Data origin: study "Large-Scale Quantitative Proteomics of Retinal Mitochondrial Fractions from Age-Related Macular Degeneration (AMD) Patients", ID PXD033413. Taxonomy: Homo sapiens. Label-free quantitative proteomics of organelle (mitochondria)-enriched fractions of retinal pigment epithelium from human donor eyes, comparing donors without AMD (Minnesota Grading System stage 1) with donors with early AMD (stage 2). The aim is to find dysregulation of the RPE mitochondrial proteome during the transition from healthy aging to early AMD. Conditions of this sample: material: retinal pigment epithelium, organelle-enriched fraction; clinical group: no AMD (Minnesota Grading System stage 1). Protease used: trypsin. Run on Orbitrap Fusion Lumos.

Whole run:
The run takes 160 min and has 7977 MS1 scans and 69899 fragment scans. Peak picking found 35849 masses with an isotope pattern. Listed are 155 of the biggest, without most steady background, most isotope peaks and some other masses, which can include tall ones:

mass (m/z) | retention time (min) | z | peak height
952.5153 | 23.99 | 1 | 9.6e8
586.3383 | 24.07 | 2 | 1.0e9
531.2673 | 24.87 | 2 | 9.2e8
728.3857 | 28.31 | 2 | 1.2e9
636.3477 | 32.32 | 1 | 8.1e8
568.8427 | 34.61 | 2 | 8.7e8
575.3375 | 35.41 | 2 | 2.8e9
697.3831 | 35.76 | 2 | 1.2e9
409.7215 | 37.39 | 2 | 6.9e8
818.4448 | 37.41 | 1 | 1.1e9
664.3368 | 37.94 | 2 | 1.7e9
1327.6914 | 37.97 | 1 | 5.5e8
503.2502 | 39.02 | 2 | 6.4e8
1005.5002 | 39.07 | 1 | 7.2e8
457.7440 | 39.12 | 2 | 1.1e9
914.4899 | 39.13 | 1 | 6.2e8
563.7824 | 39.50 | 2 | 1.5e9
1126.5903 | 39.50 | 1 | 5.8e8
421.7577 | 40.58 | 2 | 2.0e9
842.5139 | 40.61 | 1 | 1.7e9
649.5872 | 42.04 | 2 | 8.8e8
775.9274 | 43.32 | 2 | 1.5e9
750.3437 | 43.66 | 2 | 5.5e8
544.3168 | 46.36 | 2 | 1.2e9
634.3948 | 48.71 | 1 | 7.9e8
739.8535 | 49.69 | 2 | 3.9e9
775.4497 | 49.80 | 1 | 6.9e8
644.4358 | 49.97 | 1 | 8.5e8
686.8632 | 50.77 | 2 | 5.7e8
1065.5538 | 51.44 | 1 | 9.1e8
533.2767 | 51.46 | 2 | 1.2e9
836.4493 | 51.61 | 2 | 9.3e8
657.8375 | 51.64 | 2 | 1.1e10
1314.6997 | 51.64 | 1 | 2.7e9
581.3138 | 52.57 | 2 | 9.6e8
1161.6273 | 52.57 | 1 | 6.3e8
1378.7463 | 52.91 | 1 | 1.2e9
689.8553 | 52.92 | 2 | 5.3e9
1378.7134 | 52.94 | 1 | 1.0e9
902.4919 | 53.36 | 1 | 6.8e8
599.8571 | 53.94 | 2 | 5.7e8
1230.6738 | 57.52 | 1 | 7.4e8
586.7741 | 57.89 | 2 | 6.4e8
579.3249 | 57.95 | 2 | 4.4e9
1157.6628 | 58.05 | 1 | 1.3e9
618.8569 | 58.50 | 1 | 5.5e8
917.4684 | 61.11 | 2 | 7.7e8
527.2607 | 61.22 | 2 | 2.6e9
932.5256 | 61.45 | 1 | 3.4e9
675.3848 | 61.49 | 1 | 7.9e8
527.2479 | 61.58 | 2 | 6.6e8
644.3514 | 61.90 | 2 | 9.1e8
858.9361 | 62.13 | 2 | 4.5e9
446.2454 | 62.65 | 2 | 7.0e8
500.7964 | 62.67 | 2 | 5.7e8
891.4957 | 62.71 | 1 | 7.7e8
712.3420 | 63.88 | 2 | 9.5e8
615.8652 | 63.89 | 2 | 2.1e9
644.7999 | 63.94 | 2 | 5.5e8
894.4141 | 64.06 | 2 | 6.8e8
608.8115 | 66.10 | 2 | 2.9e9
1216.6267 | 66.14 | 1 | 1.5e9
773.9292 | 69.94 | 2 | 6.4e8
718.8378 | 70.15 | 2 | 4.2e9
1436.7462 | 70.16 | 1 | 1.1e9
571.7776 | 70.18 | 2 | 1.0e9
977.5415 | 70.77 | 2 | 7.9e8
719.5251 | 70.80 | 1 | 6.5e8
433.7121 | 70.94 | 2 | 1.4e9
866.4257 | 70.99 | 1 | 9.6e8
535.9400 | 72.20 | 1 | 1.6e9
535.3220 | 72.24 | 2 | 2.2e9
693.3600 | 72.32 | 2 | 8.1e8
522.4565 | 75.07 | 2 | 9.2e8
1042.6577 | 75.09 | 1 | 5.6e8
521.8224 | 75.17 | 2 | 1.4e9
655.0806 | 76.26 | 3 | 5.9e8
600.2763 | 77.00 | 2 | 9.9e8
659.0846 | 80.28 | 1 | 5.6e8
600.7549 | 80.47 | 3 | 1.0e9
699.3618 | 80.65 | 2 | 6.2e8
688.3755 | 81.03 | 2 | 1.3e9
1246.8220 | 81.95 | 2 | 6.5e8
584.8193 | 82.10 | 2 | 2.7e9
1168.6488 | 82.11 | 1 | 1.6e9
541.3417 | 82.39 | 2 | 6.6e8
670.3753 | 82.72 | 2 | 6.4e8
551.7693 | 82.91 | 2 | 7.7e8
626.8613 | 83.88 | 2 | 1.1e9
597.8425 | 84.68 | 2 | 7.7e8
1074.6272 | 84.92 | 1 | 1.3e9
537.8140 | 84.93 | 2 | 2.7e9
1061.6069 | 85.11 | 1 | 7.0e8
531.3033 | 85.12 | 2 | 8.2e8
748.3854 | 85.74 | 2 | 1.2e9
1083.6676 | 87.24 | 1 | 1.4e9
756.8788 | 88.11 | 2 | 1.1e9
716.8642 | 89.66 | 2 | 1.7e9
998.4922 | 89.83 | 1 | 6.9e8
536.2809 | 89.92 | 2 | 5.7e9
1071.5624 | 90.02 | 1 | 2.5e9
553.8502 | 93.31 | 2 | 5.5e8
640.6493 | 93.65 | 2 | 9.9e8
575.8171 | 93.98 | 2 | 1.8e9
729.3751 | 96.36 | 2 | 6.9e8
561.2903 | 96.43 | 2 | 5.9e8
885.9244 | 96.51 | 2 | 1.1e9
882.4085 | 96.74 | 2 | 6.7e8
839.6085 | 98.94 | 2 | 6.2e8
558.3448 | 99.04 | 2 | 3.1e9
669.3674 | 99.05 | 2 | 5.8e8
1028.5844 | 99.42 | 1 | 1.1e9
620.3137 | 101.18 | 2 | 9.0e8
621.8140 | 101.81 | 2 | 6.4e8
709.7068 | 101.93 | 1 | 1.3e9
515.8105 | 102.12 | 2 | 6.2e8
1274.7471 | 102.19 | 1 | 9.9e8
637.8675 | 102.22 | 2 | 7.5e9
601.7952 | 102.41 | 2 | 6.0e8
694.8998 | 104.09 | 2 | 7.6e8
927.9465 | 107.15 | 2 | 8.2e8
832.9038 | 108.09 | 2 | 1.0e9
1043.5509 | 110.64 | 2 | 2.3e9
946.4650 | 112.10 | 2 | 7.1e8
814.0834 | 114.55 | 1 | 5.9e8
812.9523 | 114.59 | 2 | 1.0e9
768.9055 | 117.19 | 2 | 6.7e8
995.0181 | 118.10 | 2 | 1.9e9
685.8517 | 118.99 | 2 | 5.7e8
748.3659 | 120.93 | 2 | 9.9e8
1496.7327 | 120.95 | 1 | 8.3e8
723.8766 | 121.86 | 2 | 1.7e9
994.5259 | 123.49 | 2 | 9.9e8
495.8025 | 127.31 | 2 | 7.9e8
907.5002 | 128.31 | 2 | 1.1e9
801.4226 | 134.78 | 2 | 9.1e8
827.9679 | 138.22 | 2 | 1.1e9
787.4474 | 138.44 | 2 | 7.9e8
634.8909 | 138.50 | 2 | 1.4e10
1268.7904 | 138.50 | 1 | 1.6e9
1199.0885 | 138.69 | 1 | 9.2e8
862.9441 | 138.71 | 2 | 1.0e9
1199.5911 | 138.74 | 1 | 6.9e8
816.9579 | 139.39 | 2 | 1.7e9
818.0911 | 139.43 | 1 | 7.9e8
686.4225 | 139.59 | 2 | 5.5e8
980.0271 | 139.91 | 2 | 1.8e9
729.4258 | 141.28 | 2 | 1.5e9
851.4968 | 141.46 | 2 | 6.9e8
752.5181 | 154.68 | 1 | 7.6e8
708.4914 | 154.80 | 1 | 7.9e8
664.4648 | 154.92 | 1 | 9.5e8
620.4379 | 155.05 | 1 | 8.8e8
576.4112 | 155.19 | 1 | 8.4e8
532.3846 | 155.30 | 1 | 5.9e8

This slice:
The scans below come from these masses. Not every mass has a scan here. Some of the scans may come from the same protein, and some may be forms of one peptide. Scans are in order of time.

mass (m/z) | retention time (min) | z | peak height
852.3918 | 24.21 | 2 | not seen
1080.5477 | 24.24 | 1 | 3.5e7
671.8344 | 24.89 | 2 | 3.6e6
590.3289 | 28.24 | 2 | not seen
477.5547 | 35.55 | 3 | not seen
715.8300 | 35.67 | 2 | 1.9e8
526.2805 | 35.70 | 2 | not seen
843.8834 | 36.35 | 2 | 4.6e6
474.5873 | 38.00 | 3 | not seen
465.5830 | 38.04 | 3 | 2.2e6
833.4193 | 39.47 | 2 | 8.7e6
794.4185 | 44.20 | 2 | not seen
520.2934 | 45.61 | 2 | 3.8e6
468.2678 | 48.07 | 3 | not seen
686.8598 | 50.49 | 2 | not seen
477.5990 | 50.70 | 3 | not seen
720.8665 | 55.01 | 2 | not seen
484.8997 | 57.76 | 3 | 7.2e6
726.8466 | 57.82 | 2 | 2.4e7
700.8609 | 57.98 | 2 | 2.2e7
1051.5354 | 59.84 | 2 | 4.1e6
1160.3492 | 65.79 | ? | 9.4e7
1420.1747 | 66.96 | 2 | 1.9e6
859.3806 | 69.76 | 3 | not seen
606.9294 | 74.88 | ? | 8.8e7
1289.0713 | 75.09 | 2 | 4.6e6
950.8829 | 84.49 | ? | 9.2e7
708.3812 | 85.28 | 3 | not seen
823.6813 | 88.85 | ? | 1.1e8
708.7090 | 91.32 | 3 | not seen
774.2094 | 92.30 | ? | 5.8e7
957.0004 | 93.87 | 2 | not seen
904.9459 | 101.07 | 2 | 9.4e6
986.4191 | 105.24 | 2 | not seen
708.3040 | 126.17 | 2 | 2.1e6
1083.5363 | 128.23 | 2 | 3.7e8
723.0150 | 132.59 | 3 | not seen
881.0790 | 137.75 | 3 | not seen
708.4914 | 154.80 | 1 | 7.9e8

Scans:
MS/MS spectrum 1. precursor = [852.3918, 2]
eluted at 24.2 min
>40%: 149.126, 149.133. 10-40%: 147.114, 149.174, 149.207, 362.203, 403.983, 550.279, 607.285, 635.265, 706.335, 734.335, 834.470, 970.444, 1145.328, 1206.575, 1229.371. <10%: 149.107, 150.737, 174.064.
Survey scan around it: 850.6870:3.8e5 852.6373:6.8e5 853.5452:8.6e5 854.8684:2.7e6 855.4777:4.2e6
Fragment annotation:
- 147.114: y1+
- 362.203: y3+
- 550.279: y5+
- 635.265: b5+
- 734.335: b6+
- 970.444: y9+
- 1206.575: y11+
Sequence: C[Carbamidomethyl]LSHHVADAYTSSQK
ID confidence: fairly confident
Competing matches: none close
Source protein: Torsin-1A-interacting protein 2 (TOR1AIP2, Q8NFQ8)

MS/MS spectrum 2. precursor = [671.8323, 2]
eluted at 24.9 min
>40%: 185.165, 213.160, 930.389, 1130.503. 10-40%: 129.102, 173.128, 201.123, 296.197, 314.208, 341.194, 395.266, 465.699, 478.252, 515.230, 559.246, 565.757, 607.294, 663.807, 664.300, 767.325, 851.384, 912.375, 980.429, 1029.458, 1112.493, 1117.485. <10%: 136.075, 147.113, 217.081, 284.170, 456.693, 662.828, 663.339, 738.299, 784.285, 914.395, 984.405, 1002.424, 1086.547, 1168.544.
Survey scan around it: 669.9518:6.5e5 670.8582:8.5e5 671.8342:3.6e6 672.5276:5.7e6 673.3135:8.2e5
Fragment annotation:
- 129.102: y1-H2O+
- 136.075: immonium Y
- 147.113: y1+
- 173.128: VT-CO internal
- 185.165: a2+
- 201.123: VT internal
- 213.160: b2+
- 284.170: y2+
- 296.197: b3-H2O+
- 314.208: b3+
- 341.194: y3+
- 395.266: b4-H2O+
- 456.693: y7-H2O++
- 465.699: y7++
- 478.252: y4+
- 515.230: y8++
- 565.757: y9++
- 607.294: y5+
- 662.828: precursor-H2O++
- 767.325: y6+
- 912.375: y7-H2O+
- 930.389: y7+
- 1029.458: y8+
- 1112.493: y9-H2O+
- 1130.503: y9+
Sequence: LVTVYC[Carbamidomethyl]EHGHK
ID confidence: confident
Competing matches: none close
Source protein: 2-oxoadipate dehydrogenase complex component E1 (DHTKD1, Q96HY7)

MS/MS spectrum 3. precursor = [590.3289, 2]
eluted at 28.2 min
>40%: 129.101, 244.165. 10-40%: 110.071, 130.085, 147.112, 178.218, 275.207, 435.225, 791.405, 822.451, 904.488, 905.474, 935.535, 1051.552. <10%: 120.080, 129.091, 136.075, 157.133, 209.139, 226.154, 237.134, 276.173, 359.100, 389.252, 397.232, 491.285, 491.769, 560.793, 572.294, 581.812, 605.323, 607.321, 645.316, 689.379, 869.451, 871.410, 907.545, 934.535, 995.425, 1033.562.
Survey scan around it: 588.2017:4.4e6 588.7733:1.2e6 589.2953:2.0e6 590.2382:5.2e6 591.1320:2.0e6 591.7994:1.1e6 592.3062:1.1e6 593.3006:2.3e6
Fragment annotation:
- 120.080: immonium F
- 129.101: y1-H2O+
- 130.085: y1-NH3+
- 147.112: y1+
- 275.207: y2+
- 276.173: b2+
- 389.252: b3+
- 491.285: y4+
- 581.812: precursor-NH3++
- 605.323: y5+
- 689.379: b5+
- 791.405: y6+
- 904.488: y7+
- 1033.562: b8+
- 1051.552: y8+
Sequence: KFIWNSEKK
ID confidence: confident
Competing matches: none close
Source protein: Sodium/potassium-transporting ATPase subunit beta-1 (ATP1B1, P05026)

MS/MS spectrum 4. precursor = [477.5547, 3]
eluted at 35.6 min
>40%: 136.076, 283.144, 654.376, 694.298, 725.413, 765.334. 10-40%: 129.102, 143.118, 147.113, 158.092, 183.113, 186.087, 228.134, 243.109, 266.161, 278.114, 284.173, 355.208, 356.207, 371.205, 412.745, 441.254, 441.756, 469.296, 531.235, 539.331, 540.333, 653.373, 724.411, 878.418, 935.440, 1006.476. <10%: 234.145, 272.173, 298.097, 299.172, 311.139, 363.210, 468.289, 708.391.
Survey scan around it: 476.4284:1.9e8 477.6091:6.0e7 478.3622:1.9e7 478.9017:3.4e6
Fragment annotation:
- 129.102: y1-H2O+
- 136.076: immonium Y
- 147.113: y1+
- 158.092: NA-CO internal
- 186.087: NA internal
- 234.145: y2+
- 243.109: NAG internal
- 278.114: YN internal
- 283.144: a2+
- 298.097: C[Carbamidomethyl]H internal
- 311.139: b2+
- 371.205: y3+
- 531.235: y4+
- 694.298: y5+
- 765.334: y6+
- 878.418: y7+
- 935.440: y8+
- 1006.476: y9+
Sequence: FYNAGLAYC[Carbamidomethyl]HSK
ID confidence: confident
Competing matches: none close
Source protein: Retinol dehydrogenase 11 (RDH11, Q8TC12)

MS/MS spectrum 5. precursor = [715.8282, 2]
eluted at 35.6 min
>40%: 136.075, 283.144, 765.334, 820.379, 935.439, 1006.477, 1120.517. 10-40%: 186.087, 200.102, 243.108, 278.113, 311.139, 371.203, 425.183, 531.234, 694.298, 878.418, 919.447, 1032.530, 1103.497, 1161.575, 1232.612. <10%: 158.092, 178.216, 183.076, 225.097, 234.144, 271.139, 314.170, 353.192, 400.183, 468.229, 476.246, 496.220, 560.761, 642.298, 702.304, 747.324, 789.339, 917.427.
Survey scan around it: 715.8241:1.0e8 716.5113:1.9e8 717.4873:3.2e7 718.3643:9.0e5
Same neutral mass as scan 4, at another charge and at about the same time. Recurring here: scan 4's y2+, y3+, y4+, y5+, y6+, y7+, y8+ and y9+.
Fragment annotation:
- 136.075: immonium Y
- 158.092: NA-CO internal
- 186.087: NA internal
- 225.097: HS internal
- 234.144: y2+
- 243.108: NAG internal
- 278.113: YN internal
- 283.144: a2+
- 311.139: b2+
- 353.192: y3-H2O+
- 371.203: y3+
- 425.183: b3+
- 496.220: b4+
- 531.234: y4+
- 560.761: y10++
- 642.298: y11++
- 694.298: y5+
- 747.324: y6-H2O+
- 765.334: y6+
- 878.418: y7+
- 917.427: y8-H2O+
- 935.439: y8+
- 1006.477: y9+
- 1103.497: y10-NH3+
- 1120.517: y10+
Sequence: FYNAGLAYC[Carbamidomethyl]HSK
ID confidence: confident
Competing matches: none close
Source protein: Retinol dehydrogenase 11 (RDH11, Q8TC12)

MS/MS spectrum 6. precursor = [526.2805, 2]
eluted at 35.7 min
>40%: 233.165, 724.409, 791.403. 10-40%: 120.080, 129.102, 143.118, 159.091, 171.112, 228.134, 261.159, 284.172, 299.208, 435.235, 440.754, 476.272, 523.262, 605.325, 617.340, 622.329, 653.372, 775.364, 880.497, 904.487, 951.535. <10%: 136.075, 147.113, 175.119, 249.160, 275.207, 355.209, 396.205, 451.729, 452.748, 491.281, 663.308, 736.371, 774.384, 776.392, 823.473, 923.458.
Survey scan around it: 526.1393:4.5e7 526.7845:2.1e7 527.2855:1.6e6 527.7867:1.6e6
Against scan 3, the neutral mass is about 128.10 Da lighter. Recurring here: that scan's y1+, y2+, y4+, y5+, y6+ and y7+. Moved by the same mass: that scan's b3+ to 261.159 (b2+ here).
Fragment annotation:
- 120.080: immonium F
- 129.102: y1-H2O+
- 147.113: y1+
- 159.091: immonium W
- 233.165: a2+
- 261.159: b2+
- 275.207: y2+
- 396.205: y6++
- 452.748: y7++
- 491.281: y4+
- 605.325: y5+
- 774.384: y6-NH3+
- 791.403: y6+
- 904.487: y7+
Sequence: FIWNSEKK
ID confidence: confident
Competing matches: none close
Source protein: Sodium/potassium-transporting ATPase subunit beta-1 (ATP1B1, P05026)

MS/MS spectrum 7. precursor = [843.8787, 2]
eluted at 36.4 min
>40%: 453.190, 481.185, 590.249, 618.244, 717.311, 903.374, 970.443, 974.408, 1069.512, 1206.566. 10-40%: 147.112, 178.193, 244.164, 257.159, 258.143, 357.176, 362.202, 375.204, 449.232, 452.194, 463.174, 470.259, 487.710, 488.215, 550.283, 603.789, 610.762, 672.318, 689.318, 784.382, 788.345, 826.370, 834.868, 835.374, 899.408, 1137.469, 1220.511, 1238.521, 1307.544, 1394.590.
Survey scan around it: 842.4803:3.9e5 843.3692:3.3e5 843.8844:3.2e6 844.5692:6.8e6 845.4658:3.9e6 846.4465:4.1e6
Relative to scan 1, the neutral mass is about 17.03 Da lighter. Recurring here: scan 1's y1+, y3+, y5+, y9+ and y11+. Shifted by that mass: scan 1's b5+ to 618.244, b6+ to 717.311.
Fragment annotation:
- 147.112: y1+
- 257.159: y2-H2O+
- 258.143: y2-NH3+
- 357.176: VADA internal
- 362.202: y3+
- 449.232: y4+
- 452.194: b8++
- 453.190: a4+
- 463.174: b4-H2O+
- 481.185: b4+
- 487.710: b9++
- 550.283: y5+
- 590.249: a5+
- 603.789: y11++
- 610.762: b11-H2O++
- 618.244: b5+
- 672.318: y12++
- 689.318: a6+
- 717.311: b6+
- 784.382: y7+
- 788.345: b7+
- 834.868: precursor-H2O++
- 835.374: precursor-H2O++ isotope
- 899.408: y8+
- 903.374: b8+
- 970.443: y9+
- 974.408: b9+
- 1069.512: y10+
- 1137.469: b10+
- 1206.566: y11+
- 1220.511: b11-H2O+
- 1238.521: b11+
- 1307.544: b12-H2O+
Sequence: C[Pyro-carbamidomethyl]LSHHVADAYTSSQK
ID confidence: leaning
Competing matches: none close
Source protein: Torsin-1A-interacting protein 2 (TOR1AIP2, Q8NFQ8), if the peptide is right

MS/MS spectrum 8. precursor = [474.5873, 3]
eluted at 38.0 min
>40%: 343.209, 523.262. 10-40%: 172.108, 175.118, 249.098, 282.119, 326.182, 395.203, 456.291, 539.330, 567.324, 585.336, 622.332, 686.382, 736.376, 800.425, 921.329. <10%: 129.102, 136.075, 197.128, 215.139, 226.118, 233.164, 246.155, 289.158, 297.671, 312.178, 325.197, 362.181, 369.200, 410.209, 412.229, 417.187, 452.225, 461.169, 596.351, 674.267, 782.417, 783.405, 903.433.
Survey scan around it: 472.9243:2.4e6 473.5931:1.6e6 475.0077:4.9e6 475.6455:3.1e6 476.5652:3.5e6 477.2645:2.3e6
Fragment annotation:
- 172.108: y3++
- 175.118: y1+
- 246.155: y2+
- 282.119: b3+
- 325.197: y3-H2O+
- 326.182: y3-NH3+
- 343.209: y3+
- 395.203: b4+
- 410.209: b8-H2O++
- 456.291: y4+
- 523.262: b5+
- 567.324: y5-H2O+
- 585.336: y5+
- 622.332: b6+
- 686.382: y6+
- 736.376: b7+
- 782.417: y7-H2O+
- 783.405: y7-NH3+
- 800.425: y7+
Sequence: SGHLQVNTT[Formyl]LPAR
ID confidence: fairly confident
Competing matches: none close
Source protein: RPE-retinal G protein-coupled receptor (RGR, P47804)

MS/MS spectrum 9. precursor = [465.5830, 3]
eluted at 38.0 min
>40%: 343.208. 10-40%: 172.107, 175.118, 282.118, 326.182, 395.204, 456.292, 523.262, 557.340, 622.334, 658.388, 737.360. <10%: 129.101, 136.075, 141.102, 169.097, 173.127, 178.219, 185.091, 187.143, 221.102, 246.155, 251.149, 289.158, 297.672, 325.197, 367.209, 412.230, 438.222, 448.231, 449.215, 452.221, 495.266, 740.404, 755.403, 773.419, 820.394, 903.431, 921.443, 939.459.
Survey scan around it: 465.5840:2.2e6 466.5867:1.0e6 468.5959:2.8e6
Relative to scan 8, this peptide measures about 27.01 Da lighter. The peaks in common include that scan's b4+, b5+, b6+, y1+, y2+, y3+, y3++ and y4+. Shifted by that mass: that scan's y7+ to 773.419.
Fragment annotation:
- 141.102: PA-CO internal
- 169.097: PA internal
- 172.107: y3++
- 175.118: y1+
- 246.155: y2+
- 251.149: HL internal
- 282.118: b3+
- 325.197: y3-H2O+
- 326.182: y3-NH3+
- 343.208: y3+
- 367.209: a4+
- 395.204: b4+
- 456.292: y4+
- 495.266: a5+
- 523.262: b5+
- 557.340: y5+
- 622.334: b6+
- 658.388: y6+
- 737.360: b7+
- 755.403: y7-H2O+
- 773.419: y7+
- 820.394: b8-H2O+
- 921.443: b9-H2O+
- 939.459: b9+
Sequence: SGHLQVN[Deamidated]TTLPAR
ID confidence: confident
Competing matches: none close
Source protein: RPE-retinal G protein-coupled receptor (RGR, P47804)

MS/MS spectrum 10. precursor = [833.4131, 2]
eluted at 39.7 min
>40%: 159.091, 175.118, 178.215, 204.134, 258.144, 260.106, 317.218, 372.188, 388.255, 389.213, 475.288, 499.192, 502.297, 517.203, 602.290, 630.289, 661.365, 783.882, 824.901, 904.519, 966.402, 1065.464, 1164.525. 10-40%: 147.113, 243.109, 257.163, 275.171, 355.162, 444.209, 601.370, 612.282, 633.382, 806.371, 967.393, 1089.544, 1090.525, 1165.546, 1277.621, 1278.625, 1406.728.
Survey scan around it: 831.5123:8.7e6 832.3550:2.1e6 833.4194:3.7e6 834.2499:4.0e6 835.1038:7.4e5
Fragment annotation:
- 147.113: y1+
- 243.109: NQ internal
- 257.163: y2-H2O+
- 258.144: y2-NH3+
- 260.106: b2+
- 275.171: y2+
- 372.188: y3-NH3+
- 389.213: y3+
- 502.297: y4+
- 601.370: y5+
- 783.882: y14++
- 824.901: precursor-NH3++
- 904.519: y8+
- 966.402: b9+
- 1065.464: b10+
- 1164.525: b11+
- 1277.621: b12+
- 1278.625: b12+ isotope
- 1406.728: y13+
Sequence: VC[Carbamidomethyl]GDSDKGFVVINQK
ID confidence: confident
Competing matches: none close
Source protein: T-complex protein 1 subunit zeta (CCT6A, P40227)

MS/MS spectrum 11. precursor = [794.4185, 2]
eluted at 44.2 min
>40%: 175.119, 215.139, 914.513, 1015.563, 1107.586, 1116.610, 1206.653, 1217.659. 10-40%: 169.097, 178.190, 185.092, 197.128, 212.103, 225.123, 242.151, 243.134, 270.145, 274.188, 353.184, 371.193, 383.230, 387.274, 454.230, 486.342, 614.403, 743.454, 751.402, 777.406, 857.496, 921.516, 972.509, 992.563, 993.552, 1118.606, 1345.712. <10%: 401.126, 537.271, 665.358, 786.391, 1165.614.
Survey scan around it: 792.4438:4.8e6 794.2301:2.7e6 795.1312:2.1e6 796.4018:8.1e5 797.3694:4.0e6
Fragment annotation:
- 175.119: y1+
- 215.139: a2+
- 225.123: b2-H2O+
- 242.151: IQ internal
- 243.134: b2+
- 274.188: y2+
- 353.184: b3-H2O+
- 371.193: b3+
- 387.274: y3+
- 454.230: b4-H2O+
- 486.342: y4+
- 614.403: y5+
- 743.454: y6+
- 857.496: y7+
- 914.513: y8+
- 1015.563: y9+
- 1116.610: y10+
- 1217.659: y11+
- 1345.712: y12+
Sequence: EIQTTTGNQ[Deamidated]QVLVR
ID confidence: leaning
Competing matches: EIQTTTGN[Deamidated]QQVLVR (doubtful)
Positional isomers that this scan does not fully resolve.
Source protein: Retinol dehydrogenase 11 (RDH11, Q8TC12)

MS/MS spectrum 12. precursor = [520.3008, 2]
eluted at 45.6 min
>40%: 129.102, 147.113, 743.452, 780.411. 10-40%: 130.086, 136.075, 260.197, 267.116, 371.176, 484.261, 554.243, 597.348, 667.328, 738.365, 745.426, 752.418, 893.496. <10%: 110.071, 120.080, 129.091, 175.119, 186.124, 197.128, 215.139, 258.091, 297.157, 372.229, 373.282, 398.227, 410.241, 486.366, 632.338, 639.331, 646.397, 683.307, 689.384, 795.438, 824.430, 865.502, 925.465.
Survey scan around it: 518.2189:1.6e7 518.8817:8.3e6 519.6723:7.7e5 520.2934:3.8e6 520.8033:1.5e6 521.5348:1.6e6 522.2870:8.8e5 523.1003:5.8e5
Fragment annotation:
- 129.102: y1-H2O+
- 130.086: y1-NH3+
- 147.113: y1+
- 186.124: GK internal
- 258.091: PC[Carbamidomethyl] internal
- 260.197: y2+
- 297.157: b3+
- 371.176: PC[Carbamidomethyl]I internal
- 372.229: y6++
- 373.282: y3+
- 484.261: PC[Carbamidomethyl]II internal
- 486.366: y4+
- 554.243: b5+
- 597.348: PC[Carbamidomethyl]III internal
- 639.331: a6+
- 646.397: y5+
- 667.328: b6+
- 743.452: y6+
- 752.418: a7+
- 780.411: b7+
- 865.502: a8+
- 893.496: b8+
Sequence: [Glu->pyro-Glu]-EGKPC[Carbamidomethyl]IIIK
ID confidence: leaning
Competing matches: none close
Source protein: Sodium/potassium-transporting ATPase subunit beta-1 (ATP1B1, P05026), if the peptide is right

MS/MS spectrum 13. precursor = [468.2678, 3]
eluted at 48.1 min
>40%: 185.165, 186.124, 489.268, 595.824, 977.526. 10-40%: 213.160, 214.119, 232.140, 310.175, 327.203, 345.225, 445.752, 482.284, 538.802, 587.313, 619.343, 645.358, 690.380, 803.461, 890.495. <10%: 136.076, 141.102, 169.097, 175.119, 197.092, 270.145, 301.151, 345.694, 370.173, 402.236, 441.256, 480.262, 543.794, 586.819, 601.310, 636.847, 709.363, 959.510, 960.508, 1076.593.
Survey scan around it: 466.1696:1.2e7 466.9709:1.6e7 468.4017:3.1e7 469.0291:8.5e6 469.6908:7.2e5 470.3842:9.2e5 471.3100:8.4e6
Fragment annotation:
- 175.119: y1+
- 185.165: a2+
- 186.124: VN-CO internal
- 213.160: b2+
- 214.119: VN internal
- 232.140: y2+
- 301.151: NVS internal
- 310.175: y5++
- 327.203: b3+
- 345.225: y3+
- 345.694: y6++
- 402.236: y7++
- 445.752: y8++
- 480.262: y9-H2O++
- 482.284: y4+
- 489.268: y9++
- 538.802: y10++
- 586.819: y11-H2O++
- 587.313: y11-NH3++
- 595.824: y11++
- 619.343: y5+
- 636.847: y12-NH3++
- 645.358: y12++
- 690.380: y6+
- 803.461: y7+
- 890.495: y8+
- 959.510: y9-H2O+
- 960.508: y9-NH3+
- 977.526: y9+
- 1076.593: y10+
Sequence: IVNVSSLAHHLGR
ID confidence: confident
Competing matches: none close
Source protein: Retinol dehydrogenase 11 (RDH11, Q8TC12)

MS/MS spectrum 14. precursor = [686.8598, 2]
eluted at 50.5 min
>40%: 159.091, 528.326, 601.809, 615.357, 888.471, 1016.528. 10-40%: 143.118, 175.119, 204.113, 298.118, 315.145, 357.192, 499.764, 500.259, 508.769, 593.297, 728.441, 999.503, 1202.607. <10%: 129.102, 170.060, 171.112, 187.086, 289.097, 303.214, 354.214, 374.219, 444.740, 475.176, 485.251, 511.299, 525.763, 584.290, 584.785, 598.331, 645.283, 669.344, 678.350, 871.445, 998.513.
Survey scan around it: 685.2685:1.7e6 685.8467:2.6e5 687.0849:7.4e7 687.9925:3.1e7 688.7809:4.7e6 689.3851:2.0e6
Fragment annotation:
- 143.118: a2+
- 159.091: immonium W
- 171.112: b2+
- 175.119: y1+
- 289.097: QC[Carbamidomethyl] internal
- 303.214: y2+
- 315.145: WQ internal
- 354.214: PQK internal
- 357.192: b3+
- 444.740: y7++
- 475.176: WQC[Carbamidomethyl] internal
- 485.251: b4+
- 499.764: y8-H2O++
- 500.259: y8-NH3++
- 508.769: y8++
- 511.299: y4-NH3+
- 528.326: y4+
- 593.297: y9-NH3++
- 598.331: y5-NH3+
- 601.809: y9++
- 615.357: y5+
- 645.283: b5+
- 678.350: precursor-NH3++
- 728.441: y6+
- 871.445: y7-NH3+
- 888.471: y7+
- 998.513: y8-H2O+
- 999.503: y8-NH3+
- 1016.528: y8+
- 1202.607: y9+
Sequence: GIWQC[Carbamidomethyl]LSPQKR
ID confidence: confident
Competing matches: none close
Source protein: RPE-retinal G protein-coupled receptor (RGR, P47804)

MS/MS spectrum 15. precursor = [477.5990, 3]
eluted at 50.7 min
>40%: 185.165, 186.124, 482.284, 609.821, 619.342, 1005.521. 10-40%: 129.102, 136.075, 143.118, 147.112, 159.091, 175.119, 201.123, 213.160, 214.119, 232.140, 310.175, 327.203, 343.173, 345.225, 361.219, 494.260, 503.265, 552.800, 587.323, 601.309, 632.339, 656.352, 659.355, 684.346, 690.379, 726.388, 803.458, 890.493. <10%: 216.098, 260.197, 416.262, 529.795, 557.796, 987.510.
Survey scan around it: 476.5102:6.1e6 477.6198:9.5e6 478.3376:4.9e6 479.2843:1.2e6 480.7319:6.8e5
Compared with scan 13, the neutral mass is about 27.99 Da heavier. The peaks in common include scan 13's y2+, y3+, y4+, y5+, y5++, y6+, y7+ and y8+. Moved by the same mass, divided by the ion's charge: that scan's y9+ to 1005.521, y9++ to 503.265, y10++ to 552.800, y11++ to 609.821, y12++ to 659.355.
Fragment annotation:
- 175.119: y1+
- 185.165: a2+
- 186.124: VN-CO internal
- 201.123: SL internal
- 213.160: b2+
- 214.119: VN internal
- 232.140: y2+
- 310.175: y5++
- 327.203: b3+
- 345.225: y3+
- 482.284: y4+
- 494.260: y9-H2O++
- 503.265: y9++
- 552.800: y10++
- 601.309: y11-NH3++
- 609.821: y11++
- 619.342: y5+
- 659.355: y12++
- 690.379: y6+
- 803.458: y7+
- 890.493: y8+
- 987.510: y9-H2O+
- 1005.521: y9+
Sequence: IVNVS[Formyl]SLAHHLGR
ID confidence: fairly confident
Competing matches: none close
Source protein: Retinol dehydrogenase 11 (RDH11, Q8TC12)

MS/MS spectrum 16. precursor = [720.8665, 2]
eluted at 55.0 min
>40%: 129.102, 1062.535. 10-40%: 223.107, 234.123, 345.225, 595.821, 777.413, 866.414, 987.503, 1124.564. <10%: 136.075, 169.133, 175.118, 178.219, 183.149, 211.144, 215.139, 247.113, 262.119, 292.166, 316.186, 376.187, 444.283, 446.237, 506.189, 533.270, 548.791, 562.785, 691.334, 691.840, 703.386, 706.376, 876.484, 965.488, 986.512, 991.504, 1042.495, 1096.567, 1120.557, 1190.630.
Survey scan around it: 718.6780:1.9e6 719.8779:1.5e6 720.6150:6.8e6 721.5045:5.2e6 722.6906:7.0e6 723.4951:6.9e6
Fragment annotation:
- 136.075: immonium Y
- 175.118: y1+
- 223.107: a2+
- 446.237: y4+
- 533.270: y5+
- 595.821: y10++
- 866.414: y7+
- 965.488: y8+
- 1062.535: y9+
- 1190.630: y10+
Sequence: SYKPVFWSPSSR
ID confidence: confident
Competing matches: none close
Source protein: Isoleucine--tRNA ligase, mitochondrial (IARS2, Q9NSE4)

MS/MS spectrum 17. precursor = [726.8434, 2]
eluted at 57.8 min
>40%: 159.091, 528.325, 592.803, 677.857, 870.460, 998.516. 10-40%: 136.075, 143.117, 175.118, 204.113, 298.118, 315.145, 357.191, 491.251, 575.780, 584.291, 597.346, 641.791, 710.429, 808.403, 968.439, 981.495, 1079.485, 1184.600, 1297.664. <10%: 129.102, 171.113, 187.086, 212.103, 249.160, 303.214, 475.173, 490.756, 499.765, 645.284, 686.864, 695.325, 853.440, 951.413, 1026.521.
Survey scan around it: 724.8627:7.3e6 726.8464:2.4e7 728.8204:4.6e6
Relative to scan 14, this peptide measures about 79.97 Da heavier. The peaks in common include that scan's b2+, b3+, b5+, y1+, y2+ and y4+. Moved by the same mass, divided by the ion's charge: scan 14's y5+ to 695.325, y6+ to 808.403, y7+ to 968.439, y9++ to 641.791.
Fragment annotation:
- 143.117: a2+
- 159.091: immonium W
- 171.113: b2+
- 175.118: y1+
- 303.214: y2+
- 315.145: WQ internal
- 357.191: b3+
- 475.173: WQC[Carbamidomethyl] internal
- 499.765: y8-H3PO4++
- 528.325: y4+
- 592.803: y9-H3PO4++
- 597.346: y5-H3PO4+
- 641.791: y9++
- 645.284: b5+
- 677.857: precursor-H3PO4++
- 695.325: y5+
- 710.429: y6-H3PO4+
- 808.403: y6+
- 870.460: y7-H3PO4+
- 951.413: y7-NH3+
- 968.439: y7+
- 998.516: y8-H3PO4+
- 1184.600: y9-H3PO4+
Sequence: GIWQC[Carbamidomethyl]LS[Phospho]PQKR
ID confidence: confident
Competing matches: none close
Source protein: RPE-retinal G protein-coupled receptor (RGR, P47804)

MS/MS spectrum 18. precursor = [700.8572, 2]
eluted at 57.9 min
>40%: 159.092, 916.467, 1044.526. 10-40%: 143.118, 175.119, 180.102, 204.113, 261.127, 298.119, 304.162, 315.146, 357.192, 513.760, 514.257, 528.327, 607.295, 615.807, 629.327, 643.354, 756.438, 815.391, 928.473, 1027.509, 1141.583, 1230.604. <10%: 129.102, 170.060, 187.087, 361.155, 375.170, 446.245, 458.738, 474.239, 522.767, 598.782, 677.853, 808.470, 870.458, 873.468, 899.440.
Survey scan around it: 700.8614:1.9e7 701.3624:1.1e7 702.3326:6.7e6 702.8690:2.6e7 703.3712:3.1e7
Compared with scan 14, the neutral mass is about 27.99 Da heavier. The peaks in common include that scan's b3+, y1+ and y4+. Shifted by that mass, divided by the ion's charge: that scan's y5+ to 643.354, y6+ to 756.438, y7+ to 916.467, y7++ to 458.738, y8+ to 1044.526.
Fragment annotation:
- 143.118: a2+
- 159.092: immonium W
- 175.119: y1+
- 315.146: WQ internal
- 357.192: b3+
- 458.738: y7++
- 513.760: y8-H2O++
- 514.257: y8-NH3++
- 522.767: y8++
- 528.327: y4+
- 607.295: y9-NH3++
- 615.807: y9++
- 643.354: y5+
- 756.438: y6+
- 899.440: y7-NH3+
- 916.467: y7+
- 1027.509: y8-NH3+
- 1044.526: y8+
- 1230.604: y9+
Sequence: GIWQC[Carbamidomethyl]LS[Formyl]PQKR
ID confidence: fairly confident
Competing matches: none close
Source protein: RPE-retinal G protein-coupled receptor (RGR, P47804)

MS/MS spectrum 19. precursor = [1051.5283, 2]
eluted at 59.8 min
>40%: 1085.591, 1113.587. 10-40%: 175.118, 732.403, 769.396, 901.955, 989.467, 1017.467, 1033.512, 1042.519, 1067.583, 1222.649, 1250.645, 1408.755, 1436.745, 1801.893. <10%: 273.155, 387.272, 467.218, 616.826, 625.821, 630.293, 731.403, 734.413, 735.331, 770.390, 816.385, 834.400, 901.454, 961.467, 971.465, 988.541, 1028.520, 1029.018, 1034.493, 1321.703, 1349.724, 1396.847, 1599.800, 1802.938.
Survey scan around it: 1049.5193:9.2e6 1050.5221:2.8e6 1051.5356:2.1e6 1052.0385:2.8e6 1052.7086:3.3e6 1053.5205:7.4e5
Fragment annotation:
- 175.118: y1+
- 387.272: y3+
- 616.826: y11-H2O++
- 625.821: y11++
- 731.403: y6+
- 735.331: b8-H2O+
- 834.400: b9-H2O+
- 901.454: y16++
- 901.955: y16++ isotope
- 961.467: a10+
- 971.465: b10-H2O+
- 989.467: b10+
- 1042.519: precursor-H2O++
- 1113.587: y10+
- 1250.645: y11+
- 1349.724: y12+
- 1436.745: y13+
- 1599.800: y14+
- 1801.893: y16+
Sequence: GSGVTTYSVHPGT[Formyl]VQSELVR
ID confidence: doubtful
Competing matches: none close
Source protein: Retinol dehydrogenase 11 (RDH11, Q8TC12), if the peptide is right

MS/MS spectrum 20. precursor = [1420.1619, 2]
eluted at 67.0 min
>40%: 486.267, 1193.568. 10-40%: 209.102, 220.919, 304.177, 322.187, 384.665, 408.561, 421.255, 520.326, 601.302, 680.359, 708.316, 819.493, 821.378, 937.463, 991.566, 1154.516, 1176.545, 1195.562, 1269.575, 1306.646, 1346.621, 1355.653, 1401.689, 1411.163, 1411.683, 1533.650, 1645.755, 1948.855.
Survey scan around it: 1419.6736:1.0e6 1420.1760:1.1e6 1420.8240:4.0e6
Fragment annotation:
- 209.102: b2+
- 304.177: b3-H2O+
- 322.187: b3+
- 421.255: b4+
- 486.267: y4+
- 520.326: b5+
- 601.302: y5+
- 680.359: b6+
- 708.316: PLNHMD internal
- 937.463: b8+
- 1176.545: y10-NH3+
- 1193.568: y10+
- 1306.646: y11+
- 1346.621: b23++
- 1411.163: precursor-NH3++
- 1645.755: b14+
Sequence: HAIVVC[Carbamidomethyl]QETDDTYIPLNHMDPNQK at M+1
ID confidence: fairly confident
Competing matches: none close
Source protein: 2-oxoadipate dehydrogenase complex component E1 (DHTKD1, Q96HY7)

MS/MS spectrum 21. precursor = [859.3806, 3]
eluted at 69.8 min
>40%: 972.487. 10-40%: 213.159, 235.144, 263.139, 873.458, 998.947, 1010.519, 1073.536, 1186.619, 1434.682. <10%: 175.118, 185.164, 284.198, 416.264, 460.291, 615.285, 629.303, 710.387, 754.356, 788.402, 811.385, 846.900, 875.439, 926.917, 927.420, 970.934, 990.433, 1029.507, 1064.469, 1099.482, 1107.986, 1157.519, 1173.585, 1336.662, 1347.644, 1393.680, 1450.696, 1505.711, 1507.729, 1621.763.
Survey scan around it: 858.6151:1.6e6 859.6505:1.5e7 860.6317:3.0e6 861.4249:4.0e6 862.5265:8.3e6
Fragment annotation:
- 175.118: y1+
- 235.144: a2+
- 263.139: b2+
- 460.291: y4+
- 710.387: y6+
- 754.356: y13++
- 811.385: y14++
- 846.900: y15++
- 873.458: y7+
- 926.917: y16++
- 927.420: y16++ isotope
- 990.433: y18-NH3++
- 998.947: y18++
- 1010.519: y8+
- 1064.469: y19++
- 1099.482: y20-NH3++
- 1107.986: y20++
- 1157.519: y21++
- 1173.585: y9+
- 1336.662: y10+
- 1393.680: y11+
- 1450.696: y12+
- 1507.729: y13+
- 1621.763: y14+
Sequence: YVVSMGSC[Carbamidomethyl]ANGGGYYHYSYSVVR
ID confidence: confident
Competing matches: none close
Source protein: NADH dehydrogenase [ubiquinone] iron-sulfur protein 7, mitochondrial (NDUFS7, O75251)

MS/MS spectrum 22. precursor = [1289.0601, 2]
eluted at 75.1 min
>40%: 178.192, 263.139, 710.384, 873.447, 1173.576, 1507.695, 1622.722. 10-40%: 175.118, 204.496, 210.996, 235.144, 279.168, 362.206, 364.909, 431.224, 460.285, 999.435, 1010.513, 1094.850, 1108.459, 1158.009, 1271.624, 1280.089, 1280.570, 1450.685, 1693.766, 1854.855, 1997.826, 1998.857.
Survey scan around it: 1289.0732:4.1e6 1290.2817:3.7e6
Against scan 21, this peptide measures about 0.99 Da heavier. The peaks in common include that scan's b2+, y1+, y4+, y6+, y7+, y8+, y9+ and y12+. Moved by the same mass, divided by the ion's charge: that scan's y14+ to 1622.722, y18++ to 999.435, y20++ to 1108.459, y21++ to 1158.009.
Fragment annotation:
- 175.118: y1+
- 235.144: a2+
- 263.139: b2+
- 362.206: b3+
- 431.224: b4-H2O+
- 460.285: y4+
- 710.384: y6+
- 873.447: y7+
- 999.435: y18++
- 1010.513: y8+
- 1108.459: y20++
- 1158.009: y21++
- 1173.576: y9+
- 1280.570: precursor-NH3++
- 1450.685: y12+
- 1507.695: y13+
- 1622.722: y14+
- 1693.766: y15+
- 1997.826: y18+
Sequence: YVVSMGSC[Carbamidomethyl]AN[Deamidated]GGGYYHYSYSVVR
ID confidence: confident
Competing matches: none close
Source protein: NADH dehydrogenase [ubiquinone] iron-sulfur protein 7, mitochondrial (NDUFS7, O75251)

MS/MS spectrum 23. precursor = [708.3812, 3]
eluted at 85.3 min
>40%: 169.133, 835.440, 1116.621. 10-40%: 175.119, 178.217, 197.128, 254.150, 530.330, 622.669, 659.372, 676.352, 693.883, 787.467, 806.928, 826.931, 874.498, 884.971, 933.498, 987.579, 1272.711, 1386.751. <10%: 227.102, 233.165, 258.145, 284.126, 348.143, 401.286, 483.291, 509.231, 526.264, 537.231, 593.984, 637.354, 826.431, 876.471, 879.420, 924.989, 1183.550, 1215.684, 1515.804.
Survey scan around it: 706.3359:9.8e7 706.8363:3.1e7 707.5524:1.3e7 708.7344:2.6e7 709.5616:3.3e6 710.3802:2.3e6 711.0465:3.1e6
Fragment annotation:
- 169.133: PV-CO internal
- 175.119: y1+
- 197.128: PV internal
- 227.102: PE internal
- 254.150: PVG internal
- 258.145: b3+
- 284.126: GPE internal
- 401.286: y3+
- 530.330: y4+
- 622.669: y17+++
- 659.372: y5+
- 693.883: y12++
- 787.467: y6+
- 806.928: y14++
- 826.431: y15-H2O++
- 826.931: y15-NH3++
- 835.440: y15++
- 874.498: y7+
- 876.471: y16-NH3++
- 884.971: y16++
- 924.989: y17-NH3++
- 933.498: y17++
- 987.579: y8+
- 1116.621: y9+
- 1215.684: y10+
- 1272.711: y11+
- 1386.751: y12+
- 1515.804: y13+
Sequence: SGLPVGPENGVELSKEELIR
ID confidence: confident
Competing matches: none close
Source protein: Signal recognition particle receptor subunit alpha (SRPRA, P08240)

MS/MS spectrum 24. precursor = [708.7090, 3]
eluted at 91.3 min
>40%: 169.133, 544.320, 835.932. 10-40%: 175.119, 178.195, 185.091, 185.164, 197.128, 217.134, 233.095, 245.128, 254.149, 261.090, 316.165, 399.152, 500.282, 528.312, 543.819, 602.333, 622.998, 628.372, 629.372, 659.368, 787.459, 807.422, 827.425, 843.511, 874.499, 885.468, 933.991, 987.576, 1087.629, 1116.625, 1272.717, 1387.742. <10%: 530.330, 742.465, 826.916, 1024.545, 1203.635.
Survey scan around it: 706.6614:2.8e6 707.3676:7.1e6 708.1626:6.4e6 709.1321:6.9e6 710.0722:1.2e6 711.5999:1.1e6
Relative to scan 23, this peptide measures about 0.98 Da heavier. The peaks in common include that scan's y1+, y4+, y5+, y6+, y7+, y8+, y9+ and y11+. Moved by the same mass, divided by the ion's charge: scan 23's y12+ to 1387.742, y14++ to 807.422, y15++ to 835.932, y16++ to 885.468, y17++ to 933.991.
Fragment annotation:
- 169.133: PV-CO internal
- 175.119: y1+
- 197.128: PV internal
- 254.149: PVG internal
- 399.152: GPEN[Deamidated] internal
- 530.330: y4+
- 622.998: y17+++
- 659.368: y5+
- 787.459: y6+
- 807.422: y14++
- 827.425: y15-NH3++
- 835.932: y15++
- 874.499: y7+
- 885.468: y16++
- 933.991: y17++
- 987.576: y8+
- 1116.625: y9+
- 1272.717: y11+
- 1387.742: y12+
Sequence: SGLPVGPEN[Deamidated]GVELSKEELIR
ID confidence: confident
Competing matches: none close
Source protein: Signal recognition particle receptor subunit alpha (SRPRA, P08240)

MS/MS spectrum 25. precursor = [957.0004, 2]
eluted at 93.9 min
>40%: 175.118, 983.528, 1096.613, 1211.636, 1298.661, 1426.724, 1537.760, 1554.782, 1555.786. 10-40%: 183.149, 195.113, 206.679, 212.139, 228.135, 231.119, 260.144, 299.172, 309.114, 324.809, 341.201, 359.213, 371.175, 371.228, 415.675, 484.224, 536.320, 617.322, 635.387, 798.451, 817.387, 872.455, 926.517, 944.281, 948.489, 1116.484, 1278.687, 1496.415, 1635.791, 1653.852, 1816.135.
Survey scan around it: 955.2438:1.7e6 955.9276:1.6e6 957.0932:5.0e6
Fragment annotation:
- 175.118: y1+
- 228.135: VQ internal
- 260.144: b2+
- 299.172: LGQ internal
- 341.201: b3-H2O+
- 359.213: b3+
- 536.320: y4+
- 635.387: y5+
- 798.451: y6+
- 817.387: b7+
- 926.517: y7+
- 948.489: precursor-NH3++
- 983.528: y8+
- 1096.613: y9+
- 1211.636: y10+
- 1298.661: y11+
- 1426.724: y12+
- 1537.760: y13-NH3+
- 1554.782: y13+
- 1555.786: y13+ isotope
- 1653.852: y14+
Sequence: KMVQQSDLGQYVTFLR
ID confidence: confident
Competing matches: none close
Source protein: Alpha-1,3/1,6-mannosyltransferase ALG2 (ALG2, Q9H553)

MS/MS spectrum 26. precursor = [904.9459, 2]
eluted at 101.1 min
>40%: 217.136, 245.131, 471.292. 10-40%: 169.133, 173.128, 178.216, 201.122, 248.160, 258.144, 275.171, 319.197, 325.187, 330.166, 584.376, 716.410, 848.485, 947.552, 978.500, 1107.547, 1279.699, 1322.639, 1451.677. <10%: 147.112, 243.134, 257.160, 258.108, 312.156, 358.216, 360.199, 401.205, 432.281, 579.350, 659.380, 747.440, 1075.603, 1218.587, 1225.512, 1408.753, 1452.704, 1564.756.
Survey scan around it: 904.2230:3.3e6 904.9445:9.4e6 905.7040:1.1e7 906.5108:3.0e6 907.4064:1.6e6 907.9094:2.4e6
Fragment annotation:
- 147.112: y1+
- 217.136: a2+
- 245.131: b2+
- 248.160: y2+
- 319.197: y3+
- 358.216: b3+
- 432.281: y4+
- 579.350: y5+
- 716.410: y6+
- 978.500: y8+
- 1107.547: y9+
- 1218.587: y10-NH3+
- 1322.639: y11+
- 1451.677: y12+
- 1564.756: y13+
Sequence: LMLESQEFDHFLATK
ID confidence: confident
Competing matches: none close
Source protein: 2-oxoadipate dehydrogenase complex component E1 (DHTKD1, Q96HY7)
Probably co-isolated: SLEAEGFQVTYLPVQK [z=2] - b2+ 201.122, y2+ 275.171, b3+ 330.166, b4+ 401.205, y4+ 471.292, y5+ 584.376, y6+ 747.440, y7+ 848.485, y8+ 947.552, y11+ 1279.699, y12+ 1408.753

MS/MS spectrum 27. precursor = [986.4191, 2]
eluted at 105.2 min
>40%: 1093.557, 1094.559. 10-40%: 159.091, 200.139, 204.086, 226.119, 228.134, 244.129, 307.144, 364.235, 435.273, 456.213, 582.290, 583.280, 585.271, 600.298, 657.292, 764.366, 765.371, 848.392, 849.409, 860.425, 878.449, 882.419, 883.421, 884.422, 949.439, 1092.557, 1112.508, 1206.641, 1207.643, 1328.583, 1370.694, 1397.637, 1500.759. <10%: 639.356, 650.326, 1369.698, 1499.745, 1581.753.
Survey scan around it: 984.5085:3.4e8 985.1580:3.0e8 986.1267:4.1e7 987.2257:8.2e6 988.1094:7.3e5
Fragment annotation:
- 159.091: immonium W
- 848.392: y6+
- 949.439: y7+
- 1112.508: y8+
- 1328.583: y10+
Sequence: AAWGEETDYTPVWC[Carbamidomethyl]MR
ID confidence: fairly confident
Competing matches: none close
Source protein: Uroporphyrinogen decarboxylase (UROD, P06132)

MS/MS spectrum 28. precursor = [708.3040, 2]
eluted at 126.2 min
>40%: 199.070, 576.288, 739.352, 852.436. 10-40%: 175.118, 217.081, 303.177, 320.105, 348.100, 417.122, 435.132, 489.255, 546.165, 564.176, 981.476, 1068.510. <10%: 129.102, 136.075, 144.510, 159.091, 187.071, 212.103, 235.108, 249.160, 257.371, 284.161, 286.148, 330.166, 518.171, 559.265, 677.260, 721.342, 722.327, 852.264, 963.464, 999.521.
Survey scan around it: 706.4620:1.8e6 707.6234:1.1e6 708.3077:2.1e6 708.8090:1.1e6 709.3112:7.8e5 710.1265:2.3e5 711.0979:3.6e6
Fragment annotation:
- 136.075: immonium Y
- 159.091: immonium W
- 175.118: y1+
- 199.070: SE-H2O internal
- 217.081: SE internal
- 235.108: FS internal
- 286.148: y2-NH3+
- 303.177: y2+
- 320.105: a3+
- 330.166: SEL internal
- 348.100: b3+
- 417.122: b4-H2O+
- 435.132: b4+
- 489.255: y3+
- 546.165: b5-H2O+
- 559.265: y4-NH3+
- 564.176: b5+
- 576.288: y4+
- 677.260: b6+
- 721.342: y5-H2O+
- 722.327: y5-NH3+
- 739.352: y5+
- 852.436: y6+
- 963.464: y7-H2O+
- 981.476: y7+
- 1068.510: y8+
Sequence: C[Pyro-carbamidomethyl]GFSELYSWQR
ID confidence: leaning
Competing matches: none close
Source protein: Isoleucine--tRNA ligase, mitochondrial (IARS2, Q9NSE4), if the peptide is right

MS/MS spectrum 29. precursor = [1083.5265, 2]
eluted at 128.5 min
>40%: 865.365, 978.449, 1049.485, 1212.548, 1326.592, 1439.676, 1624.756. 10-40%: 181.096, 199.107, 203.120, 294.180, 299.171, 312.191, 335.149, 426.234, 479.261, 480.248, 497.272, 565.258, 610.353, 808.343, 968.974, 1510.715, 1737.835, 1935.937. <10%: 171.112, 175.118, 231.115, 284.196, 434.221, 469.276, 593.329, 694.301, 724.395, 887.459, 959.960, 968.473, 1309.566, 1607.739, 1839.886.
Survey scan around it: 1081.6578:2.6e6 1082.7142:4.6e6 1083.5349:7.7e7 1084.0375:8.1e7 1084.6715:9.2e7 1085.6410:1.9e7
Fragment annotation:
- 171.112: LG internal
- 175.118: y1+
- 181.096: PT-H2O internal
- 199.107: PT internal
- 203.120: a2+
- 231.115: b2+
- 294.180: PTI-H2O internal
- 299.171: INA internal
- 312.191: PTI internal
- 335.149: y2+
- 426.234: PTIN internal
- 434.221: y3+
- 497.272: PTINA internal
- 565.258: y4+
- 610.353: PTINAI internal
- 694.301: y5+
- 808.343: y6+
- 865.365: y7+
- 959.960: y17-NH3++
- 968.473: y17++
- 968.974: y17++ isotope
- 978.449: y8+
- 1049.485: y9+
- 1212.548: y10+
- 1309.566: y11-NH3+
- 1326.592: y11+
- 1439.676: y12+
- 1510.715: y13+
- 1607.739: y14-NH3+
- 1624.756: y14+
- 1737.835: y15+
- 1935.937: y17+
Sequence: MVPTINAINYALGNEMVC[Carbamidomethyl]R
ID confidence: confident
Competing matches: none close
Source protein: RPE-retinal G protein-coupled receptor (RGR, P47804)

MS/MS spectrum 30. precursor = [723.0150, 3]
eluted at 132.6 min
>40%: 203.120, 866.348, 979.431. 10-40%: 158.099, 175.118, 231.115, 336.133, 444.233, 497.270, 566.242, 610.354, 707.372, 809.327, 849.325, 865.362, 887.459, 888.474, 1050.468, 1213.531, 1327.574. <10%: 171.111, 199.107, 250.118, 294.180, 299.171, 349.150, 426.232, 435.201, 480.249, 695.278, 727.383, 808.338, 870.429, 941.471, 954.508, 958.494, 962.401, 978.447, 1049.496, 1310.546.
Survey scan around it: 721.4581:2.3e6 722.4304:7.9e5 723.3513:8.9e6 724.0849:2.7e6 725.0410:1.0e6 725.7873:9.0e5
Fragment annotation: no assignments
Sequence: unknown

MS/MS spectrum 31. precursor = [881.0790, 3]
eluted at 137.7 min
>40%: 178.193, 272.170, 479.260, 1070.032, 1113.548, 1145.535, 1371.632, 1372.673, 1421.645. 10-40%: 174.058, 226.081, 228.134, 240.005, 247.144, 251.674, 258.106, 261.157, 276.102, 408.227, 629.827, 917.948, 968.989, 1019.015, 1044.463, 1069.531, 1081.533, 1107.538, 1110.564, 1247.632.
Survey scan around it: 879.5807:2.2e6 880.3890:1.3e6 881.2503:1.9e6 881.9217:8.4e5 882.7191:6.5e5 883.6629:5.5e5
Fragment annotation:
- 174.058: b1+
- 261.157: y2+
- 408.227: y3+
- 479.260: y4+
- 917.948: y15++
- 1019.015: y17++
- 1069.531: y18++
- 1070.032: y18++ isotope
- 1107.538: y9+
- 1145.535: b10-H2O+
- 1421.645: b12+
Sequence: [Acetyl]-MENSTTTISREELEELQEAFNK
ID confidence: fairly confident
Competing matches: none close
Source protein: Plastin-1 (PLS1, Q14651)

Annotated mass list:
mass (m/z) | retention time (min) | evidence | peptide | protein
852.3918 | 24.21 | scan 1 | C[Carbamidomethyl]LSHHVADAYTSSQK | TOR1AIP2
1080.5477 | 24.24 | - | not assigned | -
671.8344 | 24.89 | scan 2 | LVTVYC[Carbamidomethyl]EHGHK | DHTKD1
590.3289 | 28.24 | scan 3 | KFIWNSEKK | ATP1B1
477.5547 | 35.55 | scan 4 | FYNAGLAYC[Carbamidomethyl]HSK | RDH11
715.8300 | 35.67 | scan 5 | FYNAGLAYC[Carbamidomethyl]HSK | RDH11
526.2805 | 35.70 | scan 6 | FIWNSEKK | ATP1B1
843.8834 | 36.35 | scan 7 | C[Pyro-carbamidomethyl]LSHHVADAYTSSQK (uncertain) | TOR1AIP2, if the peptide is right
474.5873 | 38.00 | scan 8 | SGHLQVNTT[Formyl]LPAR | RGR
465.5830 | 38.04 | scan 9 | SGHLQVN[Deamidated]TTLPAR | RGR
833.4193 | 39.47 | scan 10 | VC[Carbamidomethyl]GDSDKGFVVINQK | CCT6A
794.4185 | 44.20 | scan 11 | EIQTTTGNQ[Deamidated]QVLVR (site uncertain) | RDH11
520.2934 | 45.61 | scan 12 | [Glu->pyro-Glu]-EGKPC[Carbamidomethyl]IIIK (uncertain) | ATP1B1, if the peptide is right
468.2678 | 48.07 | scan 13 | IVNVSSLAHHLGR | RDH11
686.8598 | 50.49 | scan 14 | GIWQC[Carbamidomethyl]LSPQKR | RGR
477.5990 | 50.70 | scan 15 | IVNVS[Formyl]SLAHHLGR | RDH11
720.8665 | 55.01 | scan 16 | SYKPVFWSPSSR | IARS2
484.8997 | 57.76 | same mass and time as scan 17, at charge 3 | GIWQC[Carbamidomethyl]LS[Phospho]PQKR | RGR
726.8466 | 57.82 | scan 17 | GIWQC[Carbamidomethyl]LS[Phospho]PQKR | RGR
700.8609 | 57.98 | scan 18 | GIWQC[Carbamidomethyl]LS[Formyl]PQKR | RGR
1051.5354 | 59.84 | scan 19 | GSGVTTYSVHPGT[Formyl]VQSELVR (only a guess) | RDH11, if the peptide is right
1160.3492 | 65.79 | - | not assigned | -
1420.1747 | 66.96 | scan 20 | HAIVVC[Carbamidomethyl]QETDDTYIPLNHMDPNQK at M+1 | DHTKD1
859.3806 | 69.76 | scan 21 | YVVSMGSC[Carbamidomethyl]ANGGGYYHYSYSVVR | NDUFS7
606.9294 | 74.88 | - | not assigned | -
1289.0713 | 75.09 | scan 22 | YVVSMGSC[Carbamidomethyl]AN[Deamidated]GGGYYHYSYSVVR | NDUFS7
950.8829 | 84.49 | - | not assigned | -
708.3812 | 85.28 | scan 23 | SGLPVGPENGVELSKEELIR | SRPRA
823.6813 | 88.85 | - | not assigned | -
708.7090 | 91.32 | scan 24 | SGLPVGPEN[Deamidated]GVELSKEELIR | SRPRA
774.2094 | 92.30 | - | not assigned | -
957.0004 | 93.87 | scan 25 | KMVQQSDLGQYVTFLR | ALG2
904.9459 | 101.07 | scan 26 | LMLESQEFDHFLATK | DHTKD1
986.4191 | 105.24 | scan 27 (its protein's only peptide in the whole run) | AAWGEETDYTPVWC[Carbamidomethyl]MR | UROD (rests on one peptide)
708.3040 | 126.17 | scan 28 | C[Pyro-carbamidomethyl]GFSELYSWQR (uncertain) | IARS2, if the peptide is right
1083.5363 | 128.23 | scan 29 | MVPTINAINYALGNEMVC[Carbamidomethyl]R | RGR
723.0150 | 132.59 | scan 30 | not assigned | -
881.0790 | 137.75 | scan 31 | [Acetyl]-MENSTTTISREELEELQEAFNK | PLS1
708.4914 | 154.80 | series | likely a PEG-type polymer or detergent, one of a series 44.026 Da apart in neutral mass | -

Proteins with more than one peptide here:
- Scans 2, 20 and 26: 3 peptides of 2-oxoadipate dehydrogenase complex component E1 (DHTKD1, Q96HY7). These scans cover residues 59-69, 169-183 and 605-628 of its 919 residues.
- Scans 3 and 6: 2 peptides of Sodium/potassium-transporting ATPase subunit beta-1 (ATP1B1, P05026). These scans cover residues 14-22 of its 303 residues. Scan 12 may belong here too.
- Scans 4, 5, 11, 13 and 15: 3 peptides of Retinol dehydrogenase 11 (RDH11, Q8TC12). These scans cover residues 84-97, 172-184 and 195-206 of its 318 residues. Scan 19 may belong here too.
- Scans 8, 9, 14, 17, 18 and 29: 3 peptides of RPE-retinal G protein-coupled receptor (RGR, P47804). These scans cover residues 206-218 and 256-285 of its 291 residues.